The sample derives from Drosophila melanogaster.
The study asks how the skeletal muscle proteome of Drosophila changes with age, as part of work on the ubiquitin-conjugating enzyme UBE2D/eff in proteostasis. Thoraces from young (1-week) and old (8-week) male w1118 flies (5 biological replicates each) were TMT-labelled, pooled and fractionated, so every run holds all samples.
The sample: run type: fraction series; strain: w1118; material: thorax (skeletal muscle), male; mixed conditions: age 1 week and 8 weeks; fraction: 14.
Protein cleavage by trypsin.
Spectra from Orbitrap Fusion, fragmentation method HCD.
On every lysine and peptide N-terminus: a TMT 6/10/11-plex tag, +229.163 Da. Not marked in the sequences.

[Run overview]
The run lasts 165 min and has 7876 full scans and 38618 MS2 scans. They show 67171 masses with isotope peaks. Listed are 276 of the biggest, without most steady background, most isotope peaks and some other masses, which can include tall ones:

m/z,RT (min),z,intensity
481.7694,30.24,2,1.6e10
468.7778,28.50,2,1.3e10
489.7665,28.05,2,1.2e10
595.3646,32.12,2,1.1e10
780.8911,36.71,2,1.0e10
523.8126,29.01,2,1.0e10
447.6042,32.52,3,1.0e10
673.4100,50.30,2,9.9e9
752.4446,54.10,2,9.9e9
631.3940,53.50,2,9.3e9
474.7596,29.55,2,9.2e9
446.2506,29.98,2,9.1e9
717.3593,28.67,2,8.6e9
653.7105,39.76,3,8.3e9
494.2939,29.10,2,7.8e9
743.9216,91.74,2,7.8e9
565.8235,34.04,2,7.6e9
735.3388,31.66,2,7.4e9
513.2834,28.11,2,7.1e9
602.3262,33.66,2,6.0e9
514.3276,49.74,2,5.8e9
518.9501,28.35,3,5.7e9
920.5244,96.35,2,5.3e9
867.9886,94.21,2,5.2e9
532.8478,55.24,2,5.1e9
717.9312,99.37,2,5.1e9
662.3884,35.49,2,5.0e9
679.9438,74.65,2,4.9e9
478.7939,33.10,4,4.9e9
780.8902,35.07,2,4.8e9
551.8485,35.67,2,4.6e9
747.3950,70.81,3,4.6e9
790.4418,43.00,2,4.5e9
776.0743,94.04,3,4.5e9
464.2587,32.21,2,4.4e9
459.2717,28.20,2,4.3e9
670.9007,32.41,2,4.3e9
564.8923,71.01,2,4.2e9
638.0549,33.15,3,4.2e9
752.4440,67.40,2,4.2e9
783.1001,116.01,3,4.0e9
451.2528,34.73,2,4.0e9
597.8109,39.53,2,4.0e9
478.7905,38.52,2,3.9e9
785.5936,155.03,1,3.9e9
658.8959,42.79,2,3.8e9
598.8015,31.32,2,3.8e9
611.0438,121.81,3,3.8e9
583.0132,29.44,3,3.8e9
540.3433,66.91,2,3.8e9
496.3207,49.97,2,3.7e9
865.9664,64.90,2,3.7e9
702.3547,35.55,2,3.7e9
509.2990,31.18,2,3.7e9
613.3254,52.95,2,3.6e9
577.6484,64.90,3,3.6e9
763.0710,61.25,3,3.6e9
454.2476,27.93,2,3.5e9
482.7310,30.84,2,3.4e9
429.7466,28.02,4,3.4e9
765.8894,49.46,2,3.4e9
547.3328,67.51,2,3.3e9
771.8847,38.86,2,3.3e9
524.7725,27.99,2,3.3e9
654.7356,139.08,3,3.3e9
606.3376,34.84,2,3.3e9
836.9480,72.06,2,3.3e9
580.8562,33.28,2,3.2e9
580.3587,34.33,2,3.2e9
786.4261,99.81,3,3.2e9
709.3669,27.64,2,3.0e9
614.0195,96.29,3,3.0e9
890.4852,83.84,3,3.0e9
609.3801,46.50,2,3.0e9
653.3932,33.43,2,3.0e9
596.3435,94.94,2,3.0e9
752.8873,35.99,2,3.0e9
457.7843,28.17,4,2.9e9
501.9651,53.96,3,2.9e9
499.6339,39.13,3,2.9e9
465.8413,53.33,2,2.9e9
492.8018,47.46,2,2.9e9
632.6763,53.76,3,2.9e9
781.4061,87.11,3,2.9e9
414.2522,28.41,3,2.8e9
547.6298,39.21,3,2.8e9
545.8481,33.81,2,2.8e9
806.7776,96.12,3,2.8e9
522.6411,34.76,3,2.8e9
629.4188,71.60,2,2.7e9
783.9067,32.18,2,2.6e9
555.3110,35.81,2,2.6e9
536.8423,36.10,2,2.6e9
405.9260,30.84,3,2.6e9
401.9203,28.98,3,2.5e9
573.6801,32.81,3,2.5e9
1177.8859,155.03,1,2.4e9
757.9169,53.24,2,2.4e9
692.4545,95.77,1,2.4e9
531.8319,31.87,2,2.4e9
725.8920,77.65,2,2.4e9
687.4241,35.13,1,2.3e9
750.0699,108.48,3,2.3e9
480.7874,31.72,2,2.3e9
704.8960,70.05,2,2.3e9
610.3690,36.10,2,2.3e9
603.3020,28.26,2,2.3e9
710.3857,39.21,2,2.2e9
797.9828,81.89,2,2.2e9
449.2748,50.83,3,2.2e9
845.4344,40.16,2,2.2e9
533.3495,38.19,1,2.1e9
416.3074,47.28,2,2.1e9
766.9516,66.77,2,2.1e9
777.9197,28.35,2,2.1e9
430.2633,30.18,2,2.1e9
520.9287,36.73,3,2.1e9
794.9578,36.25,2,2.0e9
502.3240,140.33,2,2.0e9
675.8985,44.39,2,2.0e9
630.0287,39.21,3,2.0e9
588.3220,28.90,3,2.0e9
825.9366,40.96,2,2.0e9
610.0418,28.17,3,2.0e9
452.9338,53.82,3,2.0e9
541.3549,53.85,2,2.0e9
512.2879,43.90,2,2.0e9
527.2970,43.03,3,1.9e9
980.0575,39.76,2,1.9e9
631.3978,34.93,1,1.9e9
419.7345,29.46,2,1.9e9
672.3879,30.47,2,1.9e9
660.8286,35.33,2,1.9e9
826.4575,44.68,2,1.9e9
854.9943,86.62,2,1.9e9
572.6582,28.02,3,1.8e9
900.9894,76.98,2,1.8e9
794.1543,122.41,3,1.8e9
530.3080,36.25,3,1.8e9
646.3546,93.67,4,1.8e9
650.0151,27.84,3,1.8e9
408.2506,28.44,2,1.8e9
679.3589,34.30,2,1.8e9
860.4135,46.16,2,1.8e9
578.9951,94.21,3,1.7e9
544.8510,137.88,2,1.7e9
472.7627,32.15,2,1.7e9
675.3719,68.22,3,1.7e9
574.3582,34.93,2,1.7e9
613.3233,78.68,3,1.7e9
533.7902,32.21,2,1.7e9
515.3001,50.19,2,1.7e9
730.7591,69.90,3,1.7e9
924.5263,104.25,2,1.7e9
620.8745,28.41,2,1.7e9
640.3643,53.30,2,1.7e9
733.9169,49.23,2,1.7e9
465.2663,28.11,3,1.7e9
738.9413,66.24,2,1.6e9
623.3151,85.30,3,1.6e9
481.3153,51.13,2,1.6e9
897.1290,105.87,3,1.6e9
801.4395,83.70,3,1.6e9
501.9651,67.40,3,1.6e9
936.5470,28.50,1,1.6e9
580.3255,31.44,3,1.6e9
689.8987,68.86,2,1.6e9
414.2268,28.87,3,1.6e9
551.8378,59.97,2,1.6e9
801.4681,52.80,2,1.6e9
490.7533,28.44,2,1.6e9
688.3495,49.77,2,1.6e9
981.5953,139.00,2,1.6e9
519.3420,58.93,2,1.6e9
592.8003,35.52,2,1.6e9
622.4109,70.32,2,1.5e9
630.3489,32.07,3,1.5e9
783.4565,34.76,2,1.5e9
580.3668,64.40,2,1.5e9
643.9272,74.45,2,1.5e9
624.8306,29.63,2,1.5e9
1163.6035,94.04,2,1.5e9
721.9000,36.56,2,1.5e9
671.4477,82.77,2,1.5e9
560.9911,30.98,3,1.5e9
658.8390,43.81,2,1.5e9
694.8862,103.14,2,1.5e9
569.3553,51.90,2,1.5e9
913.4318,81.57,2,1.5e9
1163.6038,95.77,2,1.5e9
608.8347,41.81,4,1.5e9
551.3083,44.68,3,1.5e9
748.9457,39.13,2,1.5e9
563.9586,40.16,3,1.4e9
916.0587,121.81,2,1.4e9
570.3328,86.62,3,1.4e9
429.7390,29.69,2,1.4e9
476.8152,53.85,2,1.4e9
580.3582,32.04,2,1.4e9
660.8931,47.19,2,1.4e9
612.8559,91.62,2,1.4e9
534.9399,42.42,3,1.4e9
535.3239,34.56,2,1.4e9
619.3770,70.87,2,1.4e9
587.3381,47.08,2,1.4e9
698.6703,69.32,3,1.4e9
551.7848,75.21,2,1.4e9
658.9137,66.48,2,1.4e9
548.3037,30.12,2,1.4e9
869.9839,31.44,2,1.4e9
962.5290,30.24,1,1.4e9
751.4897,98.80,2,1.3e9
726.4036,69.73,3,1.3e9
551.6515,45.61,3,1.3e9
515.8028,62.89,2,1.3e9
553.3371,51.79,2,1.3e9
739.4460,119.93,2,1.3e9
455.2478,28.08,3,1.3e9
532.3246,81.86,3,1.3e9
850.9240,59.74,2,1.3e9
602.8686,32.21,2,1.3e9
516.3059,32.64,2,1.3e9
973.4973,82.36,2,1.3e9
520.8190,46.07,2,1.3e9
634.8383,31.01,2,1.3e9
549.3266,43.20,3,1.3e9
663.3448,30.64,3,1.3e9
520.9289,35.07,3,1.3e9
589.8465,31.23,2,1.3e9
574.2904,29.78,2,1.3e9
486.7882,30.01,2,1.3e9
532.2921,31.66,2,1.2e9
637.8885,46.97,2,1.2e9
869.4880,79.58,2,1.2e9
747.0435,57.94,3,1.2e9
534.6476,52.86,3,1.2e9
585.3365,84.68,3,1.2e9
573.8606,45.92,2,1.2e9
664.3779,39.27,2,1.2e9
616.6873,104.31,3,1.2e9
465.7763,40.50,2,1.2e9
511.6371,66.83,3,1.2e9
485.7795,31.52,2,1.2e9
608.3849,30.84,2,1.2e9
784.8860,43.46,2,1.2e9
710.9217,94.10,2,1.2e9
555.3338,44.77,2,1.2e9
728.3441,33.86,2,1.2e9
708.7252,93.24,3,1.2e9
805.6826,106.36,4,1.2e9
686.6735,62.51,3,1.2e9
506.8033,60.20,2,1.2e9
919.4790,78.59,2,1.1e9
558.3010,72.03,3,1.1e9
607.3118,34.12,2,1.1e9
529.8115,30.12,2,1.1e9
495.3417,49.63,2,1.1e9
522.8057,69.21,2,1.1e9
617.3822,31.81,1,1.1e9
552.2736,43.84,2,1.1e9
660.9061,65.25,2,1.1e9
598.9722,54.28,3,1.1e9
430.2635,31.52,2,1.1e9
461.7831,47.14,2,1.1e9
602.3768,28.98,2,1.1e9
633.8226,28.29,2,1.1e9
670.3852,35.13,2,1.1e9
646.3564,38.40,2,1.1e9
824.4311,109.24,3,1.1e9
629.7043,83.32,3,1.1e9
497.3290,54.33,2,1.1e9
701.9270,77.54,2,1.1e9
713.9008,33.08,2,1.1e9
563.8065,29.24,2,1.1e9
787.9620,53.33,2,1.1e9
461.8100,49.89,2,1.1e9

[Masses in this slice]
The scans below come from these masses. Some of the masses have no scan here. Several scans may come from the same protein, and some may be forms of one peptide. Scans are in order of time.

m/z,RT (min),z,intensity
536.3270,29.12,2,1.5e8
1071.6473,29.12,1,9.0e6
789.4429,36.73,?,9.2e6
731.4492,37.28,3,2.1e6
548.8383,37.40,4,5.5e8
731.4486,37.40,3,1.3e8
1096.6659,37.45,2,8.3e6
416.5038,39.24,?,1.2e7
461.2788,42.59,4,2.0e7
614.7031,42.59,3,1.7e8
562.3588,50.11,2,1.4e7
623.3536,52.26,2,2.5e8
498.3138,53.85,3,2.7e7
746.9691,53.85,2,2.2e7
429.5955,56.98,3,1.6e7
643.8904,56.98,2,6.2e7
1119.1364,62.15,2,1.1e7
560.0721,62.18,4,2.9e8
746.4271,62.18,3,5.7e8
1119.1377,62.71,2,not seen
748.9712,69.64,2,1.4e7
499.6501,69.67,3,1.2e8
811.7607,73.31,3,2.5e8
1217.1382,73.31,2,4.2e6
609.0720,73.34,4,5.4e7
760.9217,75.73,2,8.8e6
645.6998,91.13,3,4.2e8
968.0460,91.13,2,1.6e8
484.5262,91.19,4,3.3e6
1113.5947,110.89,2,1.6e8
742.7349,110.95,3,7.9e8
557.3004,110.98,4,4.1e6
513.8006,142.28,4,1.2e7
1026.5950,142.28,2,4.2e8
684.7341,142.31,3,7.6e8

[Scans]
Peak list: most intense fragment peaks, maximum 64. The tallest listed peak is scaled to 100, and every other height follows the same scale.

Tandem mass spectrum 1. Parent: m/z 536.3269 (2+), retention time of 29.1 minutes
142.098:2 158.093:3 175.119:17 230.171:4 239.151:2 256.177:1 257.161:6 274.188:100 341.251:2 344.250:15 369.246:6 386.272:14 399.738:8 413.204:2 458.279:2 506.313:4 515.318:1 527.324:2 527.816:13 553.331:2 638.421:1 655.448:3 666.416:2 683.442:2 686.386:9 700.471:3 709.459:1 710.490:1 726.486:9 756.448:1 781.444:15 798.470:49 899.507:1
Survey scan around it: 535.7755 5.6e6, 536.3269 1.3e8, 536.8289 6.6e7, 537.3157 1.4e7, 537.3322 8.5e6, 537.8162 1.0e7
Proposed peptide: RPSIDVR [0.98]
Source protein: Bent, isoform F (bt, D1YSG0)
Fragment assignments: y1-NH3 158.093, y1 175.119, cleaved tag 230.171, y2-H2O 256.177, y2-NH3 257.161, y2 274.188, b1 386.272, b5++ 399.738, int(PSID) 413.204, precursor-H2O++ 527.324, precursor-NH3++ 527.816, b3-NH3 553.331, a4 655.448, b4-NH3 666.416, b4 683.442, y6 686.386, b5-NH3 781.444, b5 798.470

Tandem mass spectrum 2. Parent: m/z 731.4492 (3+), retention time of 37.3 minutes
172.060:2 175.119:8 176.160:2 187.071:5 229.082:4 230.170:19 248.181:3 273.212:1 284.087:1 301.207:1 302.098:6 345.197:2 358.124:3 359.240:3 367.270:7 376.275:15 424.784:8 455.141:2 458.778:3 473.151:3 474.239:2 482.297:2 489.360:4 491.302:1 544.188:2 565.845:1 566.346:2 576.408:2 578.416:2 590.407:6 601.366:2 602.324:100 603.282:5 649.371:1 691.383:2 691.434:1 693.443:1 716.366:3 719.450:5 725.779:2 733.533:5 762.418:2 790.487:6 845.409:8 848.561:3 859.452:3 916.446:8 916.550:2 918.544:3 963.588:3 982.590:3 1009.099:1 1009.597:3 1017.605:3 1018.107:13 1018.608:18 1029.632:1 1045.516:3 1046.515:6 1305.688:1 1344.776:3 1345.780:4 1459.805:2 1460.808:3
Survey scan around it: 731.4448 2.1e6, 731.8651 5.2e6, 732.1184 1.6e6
Proposed peptide: AKEEITVDDKK [0.99]
Source protein: Bent, isoform F (bt, D1YSG0)
Fragment assignments: cleaved tag 230.170, a1 273.212, b1 301.207, y2++ 367.270, y1 376.275, y3++ 424.784, b4++ 458.778, y4++ 482.297, b6++ 565.845, b6++ isotope 566.346, precursor-NH3+++ 725.779, y2 733.533, y3 848.561, b4 916.550, y4 963.588, b5 1029.632, b8 1344.776, b8 isotope 1345.780, b9 1459.805, b9 isotope 1460.808

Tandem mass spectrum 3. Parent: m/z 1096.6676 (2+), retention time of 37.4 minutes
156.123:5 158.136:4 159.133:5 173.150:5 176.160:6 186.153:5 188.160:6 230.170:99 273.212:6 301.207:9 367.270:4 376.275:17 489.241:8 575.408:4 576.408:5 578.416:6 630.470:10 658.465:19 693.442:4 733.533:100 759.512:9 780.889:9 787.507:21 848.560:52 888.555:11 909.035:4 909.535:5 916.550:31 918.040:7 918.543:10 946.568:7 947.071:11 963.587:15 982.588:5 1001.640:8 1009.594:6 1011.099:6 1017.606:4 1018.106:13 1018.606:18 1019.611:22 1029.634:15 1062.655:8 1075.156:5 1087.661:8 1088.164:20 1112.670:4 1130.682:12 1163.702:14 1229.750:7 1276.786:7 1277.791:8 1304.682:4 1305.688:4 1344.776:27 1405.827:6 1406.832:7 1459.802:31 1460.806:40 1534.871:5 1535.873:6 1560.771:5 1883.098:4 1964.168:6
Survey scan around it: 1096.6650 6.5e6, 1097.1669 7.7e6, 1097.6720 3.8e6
Same neutral mass as scan 2, in a different charge state and at about the same time. The peaks in common include scan 2's b4, b5, b8, b9, y1, y2, y3 and y4.
Proposed peptide: AKEEITVDDKK [0.99]
Source protein: Bent, isoform F (bt, D1YSG0)
Fragment assignments: cleaved tag 230.170, a1 273.212, b1 301.207, y1 376.275, a2 630.470, b2 658.465, y2 733.533, a3 759.512, b3 787.507, y3 848.560, a4 888.555, b10++ 909.035, b10++ isotope 909.535, b4 916.550, y10++ 946.568, y10++ isotope 947.071, y4 963.587, a5 1001.640, b5 1029.634, y5 1062.655, precursor-H2O++ 1087.661, precursor-NH3++ 1088.164, b6-H2O 1112.670, b6 1130.682, y6 1163.702, b7 1229.750, y7 1276.786, y7 isotope 1277.791, b8 1344.776, y8 1405.827, y8 isotope 1406.832, b9 1459.802, b9 isotope 1460.806, y9 1534.871, y9 isotope 1535.873

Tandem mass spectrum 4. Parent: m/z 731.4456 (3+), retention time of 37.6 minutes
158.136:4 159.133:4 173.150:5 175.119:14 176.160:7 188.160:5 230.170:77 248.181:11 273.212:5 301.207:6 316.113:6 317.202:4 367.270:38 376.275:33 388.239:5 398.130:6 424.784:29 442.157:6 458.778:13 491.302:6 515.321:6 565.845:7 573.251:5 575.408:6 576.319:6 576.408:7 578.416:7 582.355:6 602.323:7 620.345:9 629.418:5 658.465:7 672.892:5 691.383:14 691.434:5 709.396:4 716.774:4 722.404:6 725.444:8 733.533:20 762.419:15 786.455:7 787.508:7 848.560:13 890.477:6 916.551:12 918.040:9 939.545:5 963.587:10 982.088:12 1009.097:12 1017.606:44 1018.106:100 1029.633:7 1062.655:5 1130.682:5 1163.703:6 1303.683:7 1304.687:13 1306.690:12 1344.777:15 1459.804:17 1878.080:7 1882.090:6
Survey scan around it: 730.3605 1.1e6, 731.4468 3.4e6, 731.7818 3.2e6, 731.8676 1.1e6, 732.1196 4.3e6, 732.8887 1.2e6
The same neutral mass as scan 3, in a different charge state and at about the same time. The peaks in common include scan 3's b8, b9, y1, y2, y3, y4, y5 and y6.
Proposed peptide: AKEEITVDDKK [0.99]
Source protein: Bent, isoform F (bt, D1YSG0)
Fragment assignments: cleaved tag 230.170, a1 273.212, b1 301.207, y2++ 367.270, y1 376.275, y3++ 424.784, b4++ 458.778, b5++ 515.321, b6++ 565.845, y6++ 582.355, b2 658.465, b8++ 672.892, precursor-H2O+++ 725.444, y2 733.533, b3 787.508, y3 848.560, b4 916.551, y4 963.587, b5 1029.633, y5 1062.655, b6 1130.682, y6 1163.703, b8 1344.777, b9 1459.804

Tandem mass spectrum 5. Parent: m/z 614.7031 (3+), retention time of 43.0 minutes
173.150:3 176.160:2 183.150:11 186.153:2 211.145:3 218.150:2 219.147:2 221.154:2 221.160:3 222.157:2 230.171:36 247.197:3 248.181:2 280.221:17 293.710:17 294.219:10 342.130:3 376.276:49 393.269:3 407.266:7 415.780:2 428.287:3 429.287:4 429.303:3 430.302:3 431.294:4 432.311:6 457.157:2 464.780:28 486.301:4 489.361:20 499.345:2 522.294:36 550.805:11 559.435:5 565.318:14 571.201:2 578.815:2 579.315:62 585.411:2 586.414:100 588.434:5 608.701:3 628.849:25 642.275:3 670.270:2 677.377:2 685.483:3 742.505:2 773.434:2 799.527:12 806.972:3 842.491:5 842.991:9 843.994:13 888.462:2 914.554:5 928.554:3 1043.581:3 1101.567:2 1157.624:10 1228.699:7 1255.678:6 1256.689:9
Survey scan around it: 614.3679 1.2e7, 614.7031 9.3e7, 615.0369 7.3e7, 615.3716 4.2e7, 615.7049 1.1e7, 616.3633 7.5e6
Proposed peptide: KPEDDGGVPIK [0.99]
Source protein: Bent, isoform F (bt, D1YSG0)
Fragment assignments: int(PI-CO) 183.150, int(PI) 211.145, cleaved tag 230.171, y3++ 293.710, b1++ 294.219, int(PED) 342.130, y1 376.276, b3++ 407.266, int(PEDD) 457.157, b4++ 464.780, y2 489.361, b5++ 522.294, b6++ 550.805, a1 559.435, int(PEDDGG) 571.201, b7++ 579.315, y3 586.414, precursor-H2O+++ 608.701, b8++ 628.849, b9++ 677.377, y4 685.483, y5 742.505, y6 799.527, y7 914.554, b4 928.554, b5 1043.581, b7 1157.624, a8 1228.699, y10 1255.678, b8 1256.689

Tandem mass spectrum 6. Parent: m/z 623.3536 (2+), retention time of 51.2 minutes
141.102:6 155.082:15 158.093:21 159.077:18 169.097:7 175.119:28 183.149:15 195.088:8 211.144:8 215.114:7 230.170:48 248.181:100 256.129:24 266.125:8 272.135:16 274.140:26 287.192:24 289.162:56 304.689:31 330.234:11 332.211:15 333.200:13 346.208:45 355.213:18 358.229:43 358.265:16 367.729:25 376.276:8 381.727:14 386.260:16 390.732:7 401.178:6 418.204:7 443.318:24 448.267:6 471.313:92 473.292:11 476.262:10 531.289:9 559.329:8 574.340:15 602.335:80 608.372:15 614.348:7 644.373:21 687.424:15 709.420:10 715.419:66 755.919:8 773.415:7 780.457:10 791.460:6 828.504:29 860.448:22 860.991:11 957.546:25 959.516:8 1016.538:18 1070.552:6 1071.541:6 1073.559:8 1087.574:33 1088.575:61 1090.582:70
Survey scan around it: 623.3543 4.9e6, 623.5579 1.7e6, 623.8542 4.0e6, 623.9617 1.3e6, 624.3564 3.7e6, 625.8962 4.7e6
Proposed peptide: GVSEILEGGR [0.99]
Source protein: Bent, isoform F (bt, D1YSG0)
Fragment assignments: y1-NH3 158.093, y1 175.119, y2-NH3 215.114, cleaved tag 230.170, y3-NH3 272.135, b1 287.192, y3 289.162, a2 358.265, b2 386.260, y4-NH3 401.178, y4 418.204, b3 473.292, y5 531.289, a4 574.340, b4 602.335, precursor-H2O++ 614.348, y6 644.373, a5 687.424, b5 715.419, y7 773.415, b6 828.504, y8 860.448, b7 957.546, y9 959.516

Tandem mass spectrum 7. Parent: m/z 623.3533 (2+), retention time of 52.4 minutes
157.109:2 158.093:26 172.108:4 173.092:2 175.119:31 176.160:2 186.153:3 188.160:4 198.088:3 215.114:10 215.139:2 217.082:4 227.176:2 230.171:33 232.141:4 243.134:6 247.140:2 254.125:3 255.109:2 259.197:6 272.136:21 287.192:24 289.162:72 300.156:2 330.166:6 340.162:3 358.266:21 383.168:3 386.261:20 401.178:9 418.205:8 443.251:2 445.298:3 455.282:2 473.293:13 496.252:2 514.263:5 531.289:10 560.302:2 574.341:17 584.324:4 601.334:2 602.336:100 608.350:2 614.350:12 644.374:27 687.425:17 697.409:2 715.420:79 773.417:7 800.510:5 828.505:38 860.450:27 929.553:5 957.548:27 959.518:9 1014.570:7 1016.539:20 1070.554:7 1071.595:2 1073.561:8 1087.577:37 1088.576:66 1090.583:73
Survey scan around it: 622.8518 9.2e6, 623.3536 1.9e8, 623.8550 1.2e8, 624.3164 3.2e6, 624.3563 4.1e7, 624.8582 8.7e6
Same precursor as scan 6. The peaks in common include scan 6's y1, y3, y4, y5, y6, y7, y8 and y9.
Proposed peptide: GVSEILEGGR [0.99]
Source protein: Bent, isoform F (bt, D1YSG0)
Fragment assignments: y1-H2O 157.109, y1-NH3 158.093, y1 175.119, y2-NH3 215.114, int(EI-CO) 215.139, int(SE) 217.082, int(IL) 227.176, cleaved tag 230.171, y2 232.141, int(EI) 243.134, a1 259.197, y3-NH3 272.136, b1 287.192, y3 289.162, int(LEG) 300.156, int(SEI) 330.166, a2 358.266, b2 386.261, y4-NH3 401.178, y4 418.205, int(SEIL) 443.251, a3 445.298, b3-H2O 455.282, b3 473.293, y5-NH3 514.263, y5 531.289, a4 574.341, b4-H2O 584.324, b4 602.336, precursor-H2O++ 614.350, y6 644.374, a5 687.425, b5-H2O 697.409, b5 715.420, y7 773.417, a6 800.510, b6 828.505, y8 860.450, a7 929.553, b7 957.548, y9 959.518, b8 1014.570, b9 1071.595

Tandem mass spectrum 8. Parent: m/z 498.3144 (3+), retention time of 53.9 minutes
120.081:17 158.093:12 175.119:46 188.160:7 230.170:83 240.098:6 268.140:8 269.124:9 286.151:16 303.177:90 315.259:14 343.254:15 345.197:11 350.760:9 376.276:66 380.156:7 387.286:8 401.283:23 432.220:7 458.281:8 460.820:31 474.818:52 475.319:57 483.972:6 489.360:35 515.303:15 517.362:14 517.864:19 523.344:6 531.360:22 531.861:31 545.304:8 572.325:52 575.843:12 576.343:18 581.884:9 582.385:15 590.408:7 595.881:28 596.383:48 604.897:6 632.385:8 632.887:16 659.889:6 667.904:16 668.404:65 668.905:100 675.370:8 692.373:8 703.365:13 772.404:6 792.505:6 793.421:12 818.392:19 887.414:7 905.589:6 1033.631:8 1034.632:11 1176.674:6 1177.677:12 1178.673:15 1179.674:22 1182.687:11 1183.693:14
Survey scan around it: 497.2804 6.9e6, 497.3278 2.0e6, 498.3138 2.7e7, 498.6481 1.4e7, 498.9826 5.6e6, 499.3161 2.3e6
Proposed peptide: IKTFIEQR [0.99]
Source protein: Bent, isoform F (bt, D1YSG0)
Fragment assignments: imm. F 120.081, y1-NH3 158.093, y1 175.119, cleaved tag 230.170, y2-NH3 286.151, y2 303.177, a1 315.259, b1 343.254, b2++ 350.760, b3++ 401.283, y3 432.220, b4++ 474.818, b4++ isotope 475.319, b5++ 531.360, y4 545.304, y7++ 575.843, b6++ 595.881, y5 692.373, y6 793.421

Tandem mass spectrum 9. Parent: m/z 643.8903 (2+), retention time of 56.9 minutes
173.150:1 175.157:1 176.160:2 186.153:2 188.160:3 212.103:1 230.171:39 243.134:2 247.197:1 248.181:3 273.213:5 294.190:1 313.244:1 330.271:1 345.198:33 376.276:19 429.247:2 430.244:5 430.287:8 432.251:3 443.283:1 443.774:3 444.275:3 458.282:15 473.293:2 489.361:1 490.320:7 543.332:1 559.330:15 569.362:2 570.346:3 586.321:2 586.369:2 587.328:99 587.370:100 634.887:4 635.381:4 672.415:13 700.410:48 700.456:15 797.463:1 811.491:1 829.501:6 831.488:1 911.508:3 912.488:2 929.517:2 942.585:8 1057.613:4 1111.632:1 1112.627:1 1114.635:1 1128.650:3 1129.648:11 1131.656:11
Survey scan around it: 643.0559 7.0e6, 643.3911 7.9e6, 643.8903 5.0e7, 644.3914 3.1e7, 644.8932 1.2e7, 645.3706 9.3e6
Proposed peptide: DLEIPNK [0.99]
Source protein: Bent, isoform F (bt, D1YSG0)
Fragment assignments: int(PN) 212.103, cleaved tag 230.171, int(LE) 243.134, b1 345.198, y1 376.276, a2 430.287, b2 458.282, y2-NH3 473.293, y2 490.320, a3 559.330, y3-H2O 569.362, y3-NH3 570.346, b3 587.328, y3 587.370, precursor-H2O++ 634.887, precursor-NH3++ 635.381, a4 672.415, b4 700.410, y4 700.456, b5 797.463, y5-H2O 811.491, y5 829.501, b6 911.508, y6 942.585

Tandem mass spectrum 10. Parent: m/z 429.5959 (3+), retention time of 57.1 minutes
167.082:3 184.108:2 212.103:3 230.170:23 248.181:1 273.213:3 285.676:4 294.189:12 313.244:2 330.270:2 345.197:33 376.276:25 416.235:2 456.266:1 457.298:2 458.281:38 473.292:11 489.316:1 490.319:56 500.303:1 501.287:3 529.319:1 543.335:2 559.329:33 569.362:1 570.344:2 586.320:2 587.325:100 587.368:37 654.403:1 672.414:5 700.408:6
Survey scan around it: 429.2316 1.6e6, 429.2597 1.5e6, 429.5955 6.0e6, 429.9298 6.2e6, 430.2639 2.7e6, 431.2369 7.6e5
The same neutral mass as scan 9, at another charge and at about the same time. Shared peaks include that scan's b1, b2, b3, b4, y1, y2 and y3.
Proposed peptide: DLEIPNK [0.98]
Source protein: Bent, isoform F (bt, D1YSG0)
Fragment assignments: int(PN-CO) 184.108, int(PN) 212.103, cleaved tag 230.170, y3-NH3++ 285.676, y3++ 294.189, b1 345.197, y1 376.276, b2 458.281, y2-NH3 473.292, y2 490.319, a3 559.329, y3-H2O 569.362, y3-NH3 570.344, b3 587.325, y3 587.368, a4 672.414, b4 700.408

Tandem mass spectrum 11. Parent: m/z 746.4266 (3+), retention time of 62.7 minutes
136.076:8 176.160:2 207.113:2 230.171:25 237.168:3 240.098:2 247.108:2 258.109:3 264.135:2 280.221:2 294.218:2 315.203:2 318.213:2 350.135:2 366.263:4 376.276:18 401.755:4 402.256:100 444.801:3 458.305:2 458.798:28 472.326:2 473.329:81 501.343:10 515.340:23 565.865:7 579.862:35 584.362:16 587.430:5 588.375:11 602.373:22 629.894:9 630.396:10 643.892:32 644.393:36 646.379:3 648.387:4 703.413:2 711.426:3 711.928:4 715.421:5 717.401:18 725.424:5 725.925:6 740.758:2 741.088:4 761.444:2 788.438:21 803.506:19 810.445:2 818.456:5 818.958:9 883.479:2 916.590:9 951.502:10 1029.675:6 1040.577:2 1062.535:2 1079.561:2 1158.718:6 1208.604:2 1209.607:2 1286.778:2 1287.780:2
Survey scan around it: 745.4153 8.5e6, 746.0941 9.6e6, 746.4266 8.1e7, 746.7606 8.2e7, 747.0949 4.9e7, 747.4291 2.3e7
Proposed peptide: KTDIIEQYADEPK [0.99]
Source protein: Bent, isoform F (bt, D1YSG0)
Fragment assignments: imm. Y 136.076, cleaved tag 230.171, y2++ 237.168, int(EQ-H2O) 240.098, int(EQ) 258.109, b1++ 294.218, int(YAD) 350.135, y1 376.276, b3++ 402.256, b4++ 458.798, y2 473.329, b5++ 515.340, b6++ 579.862, y3-H2O 584.362, b1 587.430, y3 602.373, b7++ 643.892, b7++ isotope 644.393, y4 717.401, b8++ 725.424, b8++ isotope 725.925, precursor-NH3+++ 740.758, precursor-NH3+++ isotope 741.088, y5 788.438, b3 803.506, b10++ 818.456, b10++ isotope 818.958, b4 916.590, y6 951.502, b5 1029.675, y7-NH3 1062.535, y7 1079.561, b6 1158.718, y8 1208.604, y8 isotope 1209.607, b7 1286.778, b7 isotope 1287.780

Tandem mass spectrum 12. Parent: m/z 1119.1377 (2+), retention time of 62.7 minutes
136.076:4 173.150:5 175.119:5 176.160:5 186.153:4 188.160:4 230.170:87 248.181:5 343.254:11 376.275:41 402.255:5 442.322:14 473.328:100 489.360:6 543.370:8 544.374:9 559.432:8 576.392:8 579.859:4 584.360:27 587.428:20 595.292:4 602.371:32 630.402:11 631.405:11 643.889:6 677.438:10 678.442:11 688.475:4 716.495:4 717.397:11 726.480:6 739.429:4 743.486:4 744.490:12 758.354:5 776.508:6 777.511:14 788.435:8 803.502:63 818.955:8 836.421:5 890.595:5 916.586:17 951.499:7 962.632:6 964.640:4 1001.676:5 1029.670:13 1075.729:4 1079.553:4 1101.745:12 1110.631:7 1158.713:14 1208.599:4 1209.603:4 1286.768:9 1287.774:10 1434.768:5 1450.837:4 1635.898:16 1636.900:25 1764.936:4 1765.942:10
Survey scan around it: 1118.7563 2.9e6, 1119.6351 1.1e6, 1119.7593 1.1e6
Same neutral mass as scan 11, at another charge and at about the same time. The peaks in common include scan 11's y1, y2, y3, y4, y5, y6, y7 and y8.
Proposed peptide: KTDIIEQYADEPK [0.99]
Source protein: Bent, isoform F (bt, D1YSG0)
Fragment assignments: imm. Y 136.076, cleaved tag 230.170, y1 376.275, y2 473.328, a1 559.432, b6++ 579.859, y3-H2O 584.360, b1 587.428, y3 602.371, b7++ 643.889, b2 688.475, y4 717.397, y5 788.435, b3 803.502, b4 916.586, y6 951.499, a5 1001.676, b5 1029.670, y7 1079.553, precursor-NH3++ 1110.631, b6 1158.713, y8 1208.599, y8 isotope 1209.603, b7 1286.768, b7 isotope 1287.774, y10 1434.768, b10 1635.898, b10 isotope 1636.900, b11 1764.936

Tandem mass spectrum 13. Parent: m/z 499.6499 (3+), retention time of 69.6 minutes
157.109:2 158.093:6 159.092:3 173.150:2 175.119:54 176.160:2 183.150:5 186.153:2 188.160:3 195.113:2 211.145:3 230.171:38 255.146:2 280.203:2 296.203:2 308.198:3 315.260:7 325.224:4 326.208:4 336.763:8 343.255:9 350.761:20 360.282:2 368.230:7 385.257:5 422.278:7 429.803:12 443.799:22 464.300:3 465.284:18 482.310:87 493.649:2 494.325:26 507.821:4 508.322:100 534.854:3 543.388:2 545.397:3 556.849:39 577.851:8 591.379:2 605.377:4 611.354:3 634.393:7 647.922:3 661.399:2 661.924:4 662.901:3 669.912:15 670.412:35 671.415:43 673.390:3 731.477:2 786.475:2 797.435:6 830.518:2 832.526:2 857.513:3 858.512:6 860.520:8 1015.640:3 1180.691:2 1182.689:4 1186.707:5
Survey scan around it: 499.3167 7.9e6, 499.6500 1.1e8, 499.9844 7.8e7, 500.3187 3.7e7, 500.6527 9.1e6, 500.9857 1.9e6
Proposed peptide: LKWEPPIR [0.99]
Source protein: Bent, isoform F (bt, D1YSG0)
Fragment assignments: y1-H2O 157.109, y1-NH3 158.093, imm. W 159.092, y1 175.119, int(PI-CO) 183.150, int(PP) 195.113, int(PI) 211.145, cleaved tag 230.171, int(PPI) 308.198, a1 315.260, b1 343.255, b2++ 350.761, y3-NH3 368.230, y3 385.257, b3++ 443.799, y4-H2O 464.300, y4-NH3 465.284, y4 482.310, precursor-H2O+++ 493.649, b4++ 508.322, b5++ 556.849, y7++ 577.851, b6++ 605.377, y5 611.354, b7++ 661.924, int(KWE) 673.390, y6 797.435, b4 1015.640

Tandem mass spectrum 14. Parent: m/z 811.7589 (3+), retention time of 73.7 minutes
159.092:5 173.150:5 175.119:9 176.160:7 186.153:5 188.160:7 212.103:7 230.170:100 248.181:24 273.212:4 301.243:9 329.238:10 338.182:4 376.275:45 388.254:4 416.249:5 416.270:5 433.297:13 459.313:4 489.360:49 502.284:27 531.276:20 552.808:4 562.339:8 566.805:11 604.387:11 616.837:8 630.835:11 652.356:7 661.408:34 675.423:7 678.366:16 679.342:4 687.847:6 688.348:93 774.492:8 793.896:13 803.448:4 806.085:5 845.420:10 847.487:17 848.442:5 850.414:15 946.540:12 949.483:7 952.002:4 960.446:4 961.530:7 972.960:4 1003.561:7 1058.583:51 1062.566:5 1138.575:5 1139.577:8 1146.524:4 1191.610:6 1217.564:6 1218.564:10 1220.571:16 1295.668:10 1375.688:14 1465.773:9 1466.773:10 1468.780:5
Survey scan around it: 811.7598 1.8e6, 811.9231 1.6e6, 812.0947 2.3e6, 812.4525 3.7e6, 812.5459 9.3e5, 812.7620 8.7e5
Proposed peptide: WDKDEQDPNWGDLK [0.99]
Source protein: Bent, isoform F (bt, D1YSG0)
Fragment assignments: imm. W 159.092, int(PN) 212.103, cleaved tag 230.170, y1 376.275, a1 388.254, b1 416.249, y2 489.360, b4++ 502.284, b2 531.276, b5++ 566.805, y3 604.387, b6++ 630.835, y4 661.408, b7-H2O++ 679.342, b7++ 688.348, b9++ 793.896, precursor-NH3+++ 806.085, y5 847.487, y12++ 952.002, y6 961.530, b12++ 972.960, b4 1003.561, y7 1058.583, b7 1375.688

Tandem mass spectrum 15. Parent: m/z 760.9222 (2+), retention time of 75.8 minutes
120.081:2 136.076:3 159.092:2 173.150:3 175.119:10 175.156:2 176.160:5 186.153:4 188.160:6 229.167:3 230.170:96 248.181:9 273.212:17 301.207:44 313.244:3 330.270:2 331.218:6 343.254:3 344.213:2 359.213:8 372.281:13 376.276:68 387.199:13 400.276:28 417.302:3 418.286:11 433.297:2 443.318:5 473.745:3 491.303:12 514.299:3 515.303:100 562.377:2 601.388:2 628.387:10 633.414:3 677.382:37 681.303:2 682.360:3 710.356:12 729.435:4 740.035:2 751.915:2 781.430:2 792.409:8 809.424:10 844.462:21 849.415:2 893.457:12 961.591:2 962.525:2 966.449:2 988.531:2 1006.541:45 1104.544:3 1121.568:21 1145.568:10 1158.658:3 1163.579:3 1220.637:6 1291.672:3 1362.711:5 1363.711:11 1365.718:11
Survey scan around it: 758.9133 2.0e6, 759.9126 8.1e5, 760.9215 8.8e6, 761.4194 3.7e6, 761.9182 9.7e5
Proposed peptide: AVDLTDWDK [0.99]
Source protein: Bent, isoform F (bt, D1YSG0)
Fragment assignments: imm. W 159.092, cleaved tag 230.170, a1 273.212, b1 301.207, a2 372.281, y1 376.276, b2 400.276, y2 491.303, b3 515.303, b4 628.387, y3 677.382, b5 729.435, precursor-H2O++ 751.915, y4 792.409, b6 844.462, y5 893.457, y6-H2O 988.531, y6 1006.541, y7-NH3 1104.544, y7 1121.568, b8 1145.568, y8 1220.637

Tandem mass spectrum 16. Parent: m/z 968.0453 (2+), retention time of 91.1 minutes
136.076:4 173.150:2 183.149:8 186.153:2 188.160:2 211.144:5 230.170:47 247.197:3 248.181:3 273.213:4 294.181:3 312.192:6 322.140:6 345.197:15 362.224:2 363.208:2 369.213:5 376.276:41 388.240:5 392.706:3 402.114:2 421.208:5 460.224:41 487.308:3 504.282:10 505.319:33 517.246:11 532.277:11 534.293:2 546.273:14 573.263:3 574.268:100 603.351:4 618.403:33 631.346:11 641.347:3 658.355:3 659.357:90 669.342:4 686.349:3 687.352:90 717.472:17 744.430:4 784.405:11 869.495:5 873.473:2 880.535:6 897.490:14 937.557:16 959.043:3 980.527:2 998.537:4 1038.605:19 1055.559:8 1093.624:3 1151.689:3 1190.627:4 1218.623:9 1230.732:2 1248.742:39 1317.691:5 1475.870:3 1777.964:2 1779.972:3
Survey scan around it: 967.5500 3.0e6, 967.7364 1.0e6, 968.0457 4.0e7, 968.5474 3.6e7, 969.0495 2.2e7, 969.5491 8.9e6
Proposed peptide: DDGGIPITGYVIEK [0.99]
Source protein: Bent, isoform F (bt, D1YSG0)
Fragment assignments: imm. Y 136.076, int(IP-CO) 183.149, int(IP) 211.144, cleaved tag 230.170, int(PIT-H2O) 294.181, int(PIT) 312.192, int(TGY) 322.140, b1 345.197, int(PITG) 369.213, y1 376.276, int(TGYV) 421.208, b2 460.224, y2-H2O 487.308, y2 505.319, b3 517.246, int(PITGY) 532.277, a4 546.273, b4 574.268, y3 618.403, int(PITGYV) 631.346, a5 659.357, b5-H2O 669.342, b5 687.352, y4 717.472, b6 784.405, a7 869.495, y5 880.535, b7 897.490, y6 937.557, precursor-H2O++ 959.043, b8-H2O 980.527, b8 998.537, y7 1038.605, b9 1055.559, y8 1151.689, a10 1190.627, b10 1218.623, y9-H2O 1230.732, y9 1248.742, b11 1317.691, y12 1475.870

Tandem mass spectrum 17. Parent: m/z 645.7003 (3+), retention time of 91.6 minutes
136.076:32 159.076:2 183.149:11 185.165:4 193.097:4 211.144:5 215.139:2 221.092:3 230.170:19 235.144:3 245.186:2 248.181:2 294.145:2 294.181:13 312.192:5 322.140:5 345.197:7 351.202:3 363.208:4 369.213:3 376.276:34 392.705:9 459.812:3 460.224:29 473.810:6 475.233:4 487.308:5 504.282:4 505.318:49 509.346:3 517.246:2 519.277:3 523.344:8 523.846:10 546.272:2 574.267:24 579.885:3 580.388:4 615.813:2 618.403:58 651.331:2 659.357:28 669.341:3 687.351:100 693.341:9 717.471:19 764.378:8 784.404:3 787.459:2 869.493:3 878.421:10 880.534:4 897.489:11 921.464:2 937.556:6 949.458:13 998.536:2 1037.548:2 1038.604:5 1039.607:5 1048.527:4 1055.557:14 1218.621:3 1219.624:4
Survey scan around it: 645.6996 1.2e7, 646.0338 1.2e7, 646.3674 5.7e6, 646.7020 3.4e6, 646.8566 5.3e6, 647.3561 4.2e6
The same neutral mass as scan 16, in a different charge state. Recurring here: that scan's b10, y1, y2, y3, y4, y5, y6 and y7.
Proposed peptide: DDGGIPITGYVIEK [0.99]
Source protein: Bent, isoform F (bt, D1YSG0)
Fragment assignments: imm. Y 136.076, int(TG) 159.076, int(IP-CO) 183.149, int(GY-CO) 193.097, int(IP) 211.144, int(IT) 215.139, int(GY) 221.092, cleaved tag 230.170, int(PIT-H2O) 294.181, int(PIT) 312.192, int(TGY) 322.140, b1 345.197, int(PITG) 369.213, y1 376.276, b2 460.224, y2-H2O 487.308, y2 505.318, b3 517.246, a4 546.272, b4 574.267, y3 618.403, a5 659.357, b5-H2O 669.341, b5 687.351, y4 717.471, b6 784.404, a7 869.493, y5 880.534, b7 897.489, y6 937.556, b8 998.536, b9-H2O 1037.548, y7 1038.604, y7 isotope 1039.607, b9 1055.557, b10 1218.621, b10 isotope 1219.624

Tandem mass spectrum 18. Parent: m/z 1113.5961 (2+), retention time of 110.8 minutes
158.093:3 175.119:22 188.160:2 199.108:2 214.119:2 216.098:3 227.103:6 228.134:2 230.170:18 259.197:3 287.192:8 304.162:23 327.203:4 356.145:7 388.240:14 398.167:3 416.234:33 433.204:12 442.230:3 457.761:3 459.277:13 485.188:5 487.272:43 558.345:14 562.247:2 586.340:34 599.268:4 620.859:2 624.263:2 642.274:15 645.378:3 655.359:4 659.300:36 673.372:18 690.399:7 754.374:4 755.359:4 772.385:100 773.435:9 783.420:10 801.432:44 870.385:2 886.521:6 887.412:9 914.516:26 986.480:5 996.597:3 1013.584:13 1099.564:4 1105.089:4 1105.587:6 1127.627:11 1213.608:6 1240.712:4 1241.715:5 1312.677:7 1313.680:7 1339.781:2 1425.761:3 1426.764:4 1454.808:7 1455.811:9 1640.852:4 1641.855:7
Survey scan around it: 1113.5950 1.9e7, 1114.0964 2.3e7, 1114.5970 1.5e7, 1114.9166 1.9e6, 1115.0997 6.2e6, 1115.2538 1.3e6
Proposed peptide: GEAVSQIVNLVDIPEEER [0.99]
Source protein: Bent, isoform F (bt, D1YSG0)
Fragment assignments: y1-NH3 158.093, y1 175.119, int(PE-CO) 199.108, int(VN) 214.119, int(SQ) 216.098, int(PE) 227.103, int(NL) 228.134, cleaved tag 230.170, a1 259.197, b1 287.192, y2 304.162, int(IVN) 327.203, int(PEE) 356.145, a2 388.240, b2 416.234, y3 433.204, int(NLVD) 442.230, a3 459.277, int(PEEE) 485.188, b3 487.272, a4 558.345, y4 562.247, b4 586.340, y5-NH3 642.274, a5 645.378, b5-H2O 655.359, y5 659.300, b5 673.372, y6-H2O 754.374, y6-NH3 755.359, y6 772.385, a6 773.435, b6-H2O 783.420, b6 801.432, y7-NH3 870.385, a7 886.521, y7 887.412, b7 914.516, y8 986.480, b8 1013.584, y9 1099.564, precursor-NH3++ 1105.089, precursor-NH3++ isotope 1105.587, b9 1127.627, y10 1213.608, b10 1240.712, b10 isotope 1241.715, y11 1312.677, y11 isotope 1313.680, b11 1339.781, y12 1425.761, y12 isotope 1426.764, b12 1454.808, b12 isotope 1455.811, y14 1640.852, y14 isotope 1641.855

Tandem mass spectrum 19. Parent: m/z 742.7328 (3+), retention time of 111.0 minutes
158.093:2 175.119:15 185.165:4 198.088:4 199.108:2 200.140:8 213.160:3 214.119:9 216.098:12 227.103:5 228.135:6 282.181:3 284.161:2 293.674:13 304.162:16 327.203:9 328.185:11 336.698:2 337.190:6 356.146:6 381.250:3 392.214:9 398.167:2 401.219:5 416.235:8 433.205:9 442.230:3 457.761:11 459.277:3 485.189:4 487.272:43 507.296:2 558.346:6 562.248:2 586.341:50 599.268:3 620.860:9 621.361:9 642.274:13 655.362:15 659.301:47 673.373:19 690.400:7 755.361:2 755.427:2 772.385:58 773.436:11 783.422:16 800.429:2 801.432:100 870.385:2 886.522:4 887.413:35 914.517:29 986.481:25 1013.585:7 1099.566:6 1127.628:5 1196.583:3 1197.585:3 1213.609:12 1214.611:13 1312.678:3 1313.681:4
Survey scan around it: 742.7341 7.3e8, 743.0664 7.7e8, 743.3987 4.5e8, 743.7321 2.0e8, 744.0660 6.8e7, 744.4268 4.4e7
Same neutral mass as scan 18, at another charge and at about the same time. The peaks in common include scan 18's y4, y5, y6, y7, y8, y9, y10 and y11.
Proposed peptide: GEAVSQIVNLVDIPEEER [0.99]
Source protein: Bent, isoform F (bt, D1YSG0)
Fragment assignments: y1-NH3 158.093, y1 175.119, int(IV-CO) 185.165, int(SQ-H2O) 198.088, int(PE-CO) 199.108, int(NL-CO) 200.140, int(IV) 213.160, int(VN) 214.119, int(SQ) 216.098, int(PE) 227.103, int(NL) 228.135, y2 304.162, int(IVN) 327.203, int(LVD) 328.185, int(PEE) 356.146, b2 416.235, y3 433.205, int(NLVD) 442.230, a3 459.277, int(PEEE) 485.189, b3 487.272, a4 558.346, y4 562.248, b4 586.341, y5-NH3 642.274, b5-H2O 655.362, y5 659.301, b5 673.373, y6-NH3 755.361, y6 772.385, a6 773.436, b6-H2O 783.422, b6 801.432, y7-NH3 870.385, a7 886.522, y7 887.413, b7 914.517, y8 986.481, b8 1013.585, y9 1099.566, b9 1127.628, y10-NH3 1196.583, y10-NH3 isotope 1197.585, y10 1213.609, y10 isotope 1214.611, y11 1312.678, y11 isotope 1313.681

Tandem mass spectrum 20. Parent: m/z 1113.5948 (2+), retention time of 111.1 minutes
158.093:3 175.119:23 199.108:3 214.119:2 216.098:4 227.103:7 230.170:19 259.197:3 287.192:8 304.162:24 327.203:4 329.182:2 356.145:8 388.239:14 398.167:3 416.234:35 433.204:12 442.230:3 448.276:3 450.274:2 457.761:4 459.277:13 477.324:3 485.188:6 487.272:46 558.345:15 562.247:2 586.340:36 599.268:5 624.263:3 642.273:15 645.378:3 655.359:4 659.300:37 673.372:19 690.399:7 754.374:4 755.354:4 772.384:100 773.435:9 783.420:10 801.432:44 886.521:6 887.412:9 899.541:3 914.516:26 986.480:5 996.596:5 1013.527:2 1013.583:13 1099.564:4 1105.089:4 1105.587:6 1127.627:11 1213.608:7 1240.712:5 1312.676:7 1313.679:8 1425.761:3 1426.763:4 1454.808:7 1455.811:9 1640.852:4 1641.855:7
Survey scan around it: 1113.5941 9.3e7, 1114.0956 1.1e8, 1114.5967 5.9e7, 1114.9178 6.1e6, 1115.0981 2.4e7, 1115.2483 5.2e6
The same neutral mass as scan 19, in a different charge state and at about the same time. Shared peaks include scan 19's y4, y5, y6, y7, y8, y9, y10 and y11.
Proposed peptide: GEAVSQIVNLVDIPEEER [0.99]
Source protein: Bent, isoform F (bt, D1YSG0)
Fragment assignments: y1-NH3 158.093, y1 175.119, int(PE-CO) 199.108, int(VN) 214.119, int(SQ) 216.098, int(PE) 227.103, cleaved tag 230.170, a1 259.197, b1 287.192, y2 304.162, int(IVN) 327.203, int(SQI) 329.182, int(PEE) 356.145, a2 388.239, b2 416.234, y3 433.204, int(NLVD) 442.230, a3 459.277, int(PEEE) 485.188, b3 487.272, a4 558.345, y4 562.247, b4 586.340, y5-NH3 642.273, a5 645.378, b5-H2O 655.359, y5 659.300, b5 673.372, y6-H2O 754.374, y6-NH3 755.354, y6 772.384, a6 773.435, b6-H2O 783.420, b6 801.432, a7 886.521, y7 887.412, b7 914.516, y8 986.480, b8 1013.583, y9 1099.564, precursor-NH3++ 1105.089, precursor-NH3++ isotope 1105.587, b9 1127.627, y10 1213.608, b10 1240.712, y11 1312.676, y11 isotope 1313.679, y12 1425.761, y12 isotope 1426.763, b12 1454.808, b12 isotope 1455.811, y14 1640.852, y14 isotope 1641.855

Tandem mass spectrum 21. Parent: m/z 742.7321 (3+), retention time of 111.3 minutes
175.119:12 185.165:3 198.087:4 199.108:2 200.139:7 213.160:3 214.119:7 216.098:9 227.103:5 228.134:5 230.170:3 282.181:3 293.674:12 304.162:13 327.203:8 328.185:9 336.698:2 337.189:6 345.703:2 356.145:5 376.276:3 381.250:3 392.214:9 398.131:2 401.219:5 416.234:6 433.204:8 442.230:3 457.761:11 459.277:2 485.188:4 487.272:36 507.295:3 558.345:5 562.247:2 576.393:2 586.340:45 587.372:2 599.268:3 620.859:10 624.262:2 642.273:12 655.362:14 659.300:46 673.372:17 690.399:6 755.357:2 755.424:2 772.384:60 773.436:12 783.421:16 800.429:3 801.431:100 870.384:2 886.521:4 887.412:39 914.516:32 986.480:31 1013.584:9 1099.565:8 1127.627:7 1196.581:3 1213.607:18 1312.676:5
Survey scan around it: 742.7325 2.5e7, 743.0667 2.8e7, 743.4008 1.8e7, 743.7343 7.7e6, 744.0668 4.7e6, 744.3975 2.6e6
The same neutral mass as scan 20, at another charge and at about the same time. The peaks in common include that scan's y4, y5, y6, y7, y8, y9, y10 and y11.
Proposed peptide: GEAVSQIVNLVDIPEEER [0.99]
Source protein: Bent, isoform F (bt, D1YSG0)
Fragment assignments: y1 175.119, int(IV-CO) 185.165, int(SQ-H2O) 198.087, int(PE-CO) 199.108, int(NL-CO) 200.139, int(IV) 213.160, int(VN) 214.119, int(SQ) 216.098, int(PE) 227.103, int(NL) 228.134, cleaved tag 230.170, y2 304.162, int(IVN) 327.203, int(LVD) 328.185, int(PEE) 356.145, b2 416.234, y3 433.204, int(NLVD) 442.230, a3 459.277, int(PEEE) 485.188, b3 487.272, a4 558.345, y4 562.247, b4 586.340, y5-NH3 642.273, b5-H2O 655.362, y5 659.300, b5 673.372, y6-NH3 755.357, y6 772.384, a6 773.436, b6-H2O 783.421, b6 801.431, y7-NH3 870.384, a7 886.521, y7 887.412, b7 914.516, y8 986.480, b8 1013.584, y9 1099.565, b9 1127.627, y10-NH3 1196.581, y10 1213.607, y11 1312.676

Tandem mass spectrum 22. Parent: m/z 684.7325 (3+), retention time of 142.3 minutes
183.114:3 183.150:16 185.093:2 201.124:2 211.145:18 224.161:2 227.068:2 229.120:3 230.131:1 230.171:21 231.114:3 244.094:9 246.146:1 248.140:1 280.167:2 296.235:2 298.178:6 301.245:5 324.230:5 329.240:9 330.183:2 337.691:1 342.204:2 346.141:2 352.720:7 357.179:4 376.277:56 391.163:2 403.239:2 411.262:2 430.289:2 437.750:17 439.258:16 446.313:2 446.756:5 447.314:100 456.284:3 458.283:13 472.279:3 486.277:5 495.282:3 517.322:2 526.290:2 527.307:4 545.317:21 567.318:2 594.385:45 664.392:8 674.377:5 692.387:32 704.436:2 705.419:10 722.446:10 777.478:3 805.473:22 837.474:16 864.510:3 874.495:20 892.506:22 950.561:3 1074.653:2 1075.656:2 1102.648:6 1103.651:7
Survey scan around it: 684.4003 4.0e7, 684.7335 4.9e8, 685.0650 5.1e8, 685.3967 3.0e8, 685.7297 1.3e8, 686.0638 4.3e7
Proposed peptide: VESFLSPLIDQFAK [0.99]
Source protein: Bent, isoform F (bt, D1YSG0)
Fragment assignments: int(LS-H2O) 183.114, int(PL-CO) 183.150, int(SP) 185.093, int(LS) 201.124, int(PL) 211.145, y2++ 224.161, int(ID) 229.120, cleaved tag 230.171, int(DQ) 244.094, int(LSP-H2O) 280.167, int(LSP) 298.178, a1 301.245, int(PLI) 324.230, b1 329.240, int(LID) 342.204, int(IDQ) 357.179, y1 376.277, int(DQF) 391.163, int(LSPL) 411.262, a2 430.289, int(PLID) 439.258, y2 447.314, b2 458.283, a3 517.322, b3-H2O 527.307, b3 545.317, int(PLIDQ) 567.318, y3 594.385, a4 664.392, b4-H2O 674.377, b4 692.387, y4-H2O 704.436, y4-NH3 705.419, y4 722.446, a5 777.478, b5 805.473, y5 837.474, a6 864.510, b6-H2O 874.495, b6 892.506, y6 950.561, a8 1074.653, a8 isotope 1075.656, b8 1102.648, b8 isotope 1103.651

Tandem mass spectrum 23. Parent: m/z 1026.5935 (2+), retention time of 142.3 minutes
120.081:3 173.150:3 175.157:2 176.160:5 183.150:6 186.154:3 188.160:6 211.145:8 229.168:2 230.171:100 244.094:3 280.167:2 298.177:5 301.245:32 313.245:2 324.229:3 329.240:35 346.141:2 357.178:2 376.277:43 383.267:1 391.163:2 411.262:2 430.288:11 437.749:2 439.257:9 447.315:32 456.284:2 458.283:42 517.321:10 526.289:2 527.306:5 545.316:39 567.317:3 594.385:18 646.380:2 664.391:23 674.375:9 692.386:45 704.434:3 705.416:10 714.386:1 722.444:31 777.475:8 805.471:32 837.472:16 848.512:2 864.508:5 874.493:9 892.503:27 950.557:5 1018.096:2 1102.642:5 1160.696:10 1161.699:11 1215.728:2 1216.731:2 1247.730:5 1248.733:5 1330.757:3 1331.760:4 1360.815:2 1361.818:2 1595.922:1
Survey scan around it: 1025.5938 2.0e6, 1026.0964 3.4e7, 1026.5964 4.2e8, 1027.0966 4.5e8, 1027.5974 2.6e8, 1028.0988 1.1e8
The same neutral mass as scan 22, at another charge and at about the same time. Recurring here: scan 22's b6, b8, y1, y2, y3, y4, y5 and y6.
Proposed peptide: VESFLSPLIDQFAK [0.99]
Source protein: Bent, isoform F (bt, D1YSG0)
Fragment assignments: imm. F 120.081, int(PL-CO) 183.150, int(PL) 211.145, cleaved tag 230.171, int(DQ) 244.094, int(LSP-H2O) 280.167, int(LSP) 298.177, a1 301.245, int(PLI) 324.229, b1 329.240, int(IDQ) 357.178, y1 376.277, int(DQF) 391.163, int(LSPL) 411.262, a2 430.288, int(PLID) 439.257, y2 447.315, b2 458.283, a3 517.321, b3-H2O 527.306, b3 545.316, int(PLIDQ) 567.317, y3 594.385, a4 664.391, b4-H2O 674.375, b4 692.386, y4-H2O 704.434, y4-NH3 705.416, int(PLIDQF) 714.386, y4 722.444, a5 777.475, b5 805.471, y5 837.472, a6 864.508, b6-H2O 874.493, b6 892.503, y6 950.557, b8 1102.642, y8 1160.696, y8 isotope 1161.699, b9 1215.728, b9 isotope 1216.731, y9 1247.730, y9 isotope 1248.733, b10 1330.757, b10 isotope 1331.760, y10 1360.815, y10 isotope 1361.818

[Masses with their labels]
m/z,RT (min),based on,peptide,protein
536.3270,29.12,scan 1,RPSIDVR,"Bent, isoform F (D1YSG0)"
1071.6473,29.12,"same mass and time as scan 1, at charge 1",RPSIDVR,"Bent, isoform F (D1YSG0)"
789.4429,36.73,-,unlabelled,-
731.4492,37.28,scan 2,AKEEITVDDKK,"Bent, isoform F (D1YSG0)"
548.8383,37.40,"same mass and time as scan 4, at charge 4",AKEEITVDDKK,"Bent, isoform F (D1YSG0)"
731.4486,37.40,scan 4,AKEEITVDDKK,"Bent, isoform F (D1YSG0)"
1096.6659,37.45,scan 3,AKEEITVDDKK,"Bent, isoform F (D1YSG0)"
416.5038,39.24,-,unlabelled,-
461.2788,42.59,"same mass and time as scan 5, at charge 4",KPEDDGGVPIK,"Bent, isoform F (D1YSG0)"
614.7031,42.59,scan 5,KPEDDGGVPIK,"Bent, isoform F (D1YSG0)"
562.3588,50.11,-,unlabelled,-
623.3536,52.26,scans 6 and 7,GVSEILEGGR,"Bent, isoform F (D1YSG0)"
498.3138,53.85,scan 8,IKTFIEQR,"Bent, isoform F (D1YSG0)"
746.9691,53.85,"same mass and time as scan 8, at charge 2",IKTFIEQR,"Bent, isoform F (D1YSG0)"
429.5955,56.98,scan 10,DLEIPNK,"Bent, isoform F (D1YSG0)"
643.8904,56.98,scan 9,DLEIPNK,"Bent, isoform F (D1YSG0)"
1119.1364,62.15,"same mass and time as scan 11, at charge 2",KTDIIEQYADEPK,"Bent, isoform F (D1YSG0)"
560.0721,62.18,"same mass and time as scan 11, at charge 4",KTDIIEQYADEPK,"Bent, isoform F (D1YSG0)"
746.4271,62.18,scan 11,KTDIIEQYADEPK,"Bent, isoform F (D1YSG0)"
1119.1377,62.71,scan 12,KTDIIEQYADEPK,"Bent, isoform F (D1YSG0)"
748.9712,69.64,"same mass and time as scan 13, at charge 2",LKWEPPIR,"Bent, isoform F (D1YSG0)"
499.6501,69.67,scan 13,LKWEPPIR,"Bent, isoform F (D1YSG0)"
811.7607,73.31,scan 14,WDKDEQDPNWGDLK,"Bent, isoform F (D1YSG0)"
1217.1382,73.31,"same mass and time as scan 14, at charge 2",WDKDEQDPNWGDLK,"Bent, isoform F (D1YSG0)"
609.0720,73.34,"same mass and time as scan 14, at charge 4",WDKDEQDPNWGDLK,"Bent, isoform F (D1YSG0)"
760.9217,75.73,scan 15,AVDLTDWDK,"Bent, isoform F (D1YSG0)"
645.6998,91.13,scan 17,DDGGIPITGYVIEK,"Bent, isoform F (D1YSG0)"
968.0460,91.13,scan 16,DDGGIPITGYVIEK,"Bent, isoform F (D1YSG0)"
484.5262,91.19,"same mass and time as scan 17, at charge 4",DDGGIPITGYVIEK,"Bent, isoform F (D1YSG0)"
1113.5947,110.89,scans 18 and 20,GEAVSQIVNLVDIPEEER,"Bent, isoform F (D1YSG0)"
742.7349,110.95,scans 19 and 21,GEAVSQIVNLVDIPEEER,"Bent, isoform F (D1YSG0)"
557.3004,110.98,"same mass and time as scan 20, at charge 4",GEAVSQIVNLVDIPEEER,"Bent, isoform F (D1YSG0)"
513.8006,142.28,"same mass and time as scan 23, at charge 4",VESFLSPLIDQFAK,"Bent, isoform F (D1YSG0)"
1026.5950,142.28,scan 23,VESFLSPLIDQFAK,"Bent, isoform F (D1YSG0)"
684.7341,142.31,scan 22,VESFLSPLIDQFAK,"Bent, isoform F (D1YSG0)"

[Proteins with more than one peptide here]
- Scans 1, 2, 3, 4, 5, 6, 7, 8, 9, 10, 11, 12, 13, 14, 15, 16, 17, 18, 19, 20, 21, 22 and 23: 13 peptides of Bent, isoform F (bt, D1YSG0). These scans cover residues 589-596, 724-741, 1015-1025, 1160-1166, 1191-1203, 1464-1470, 1533-1542, 1608-1621, 1637-1650, 2208-2216, 2720-2730, 3322-3335 and 3416-3423 of its 8933 residues.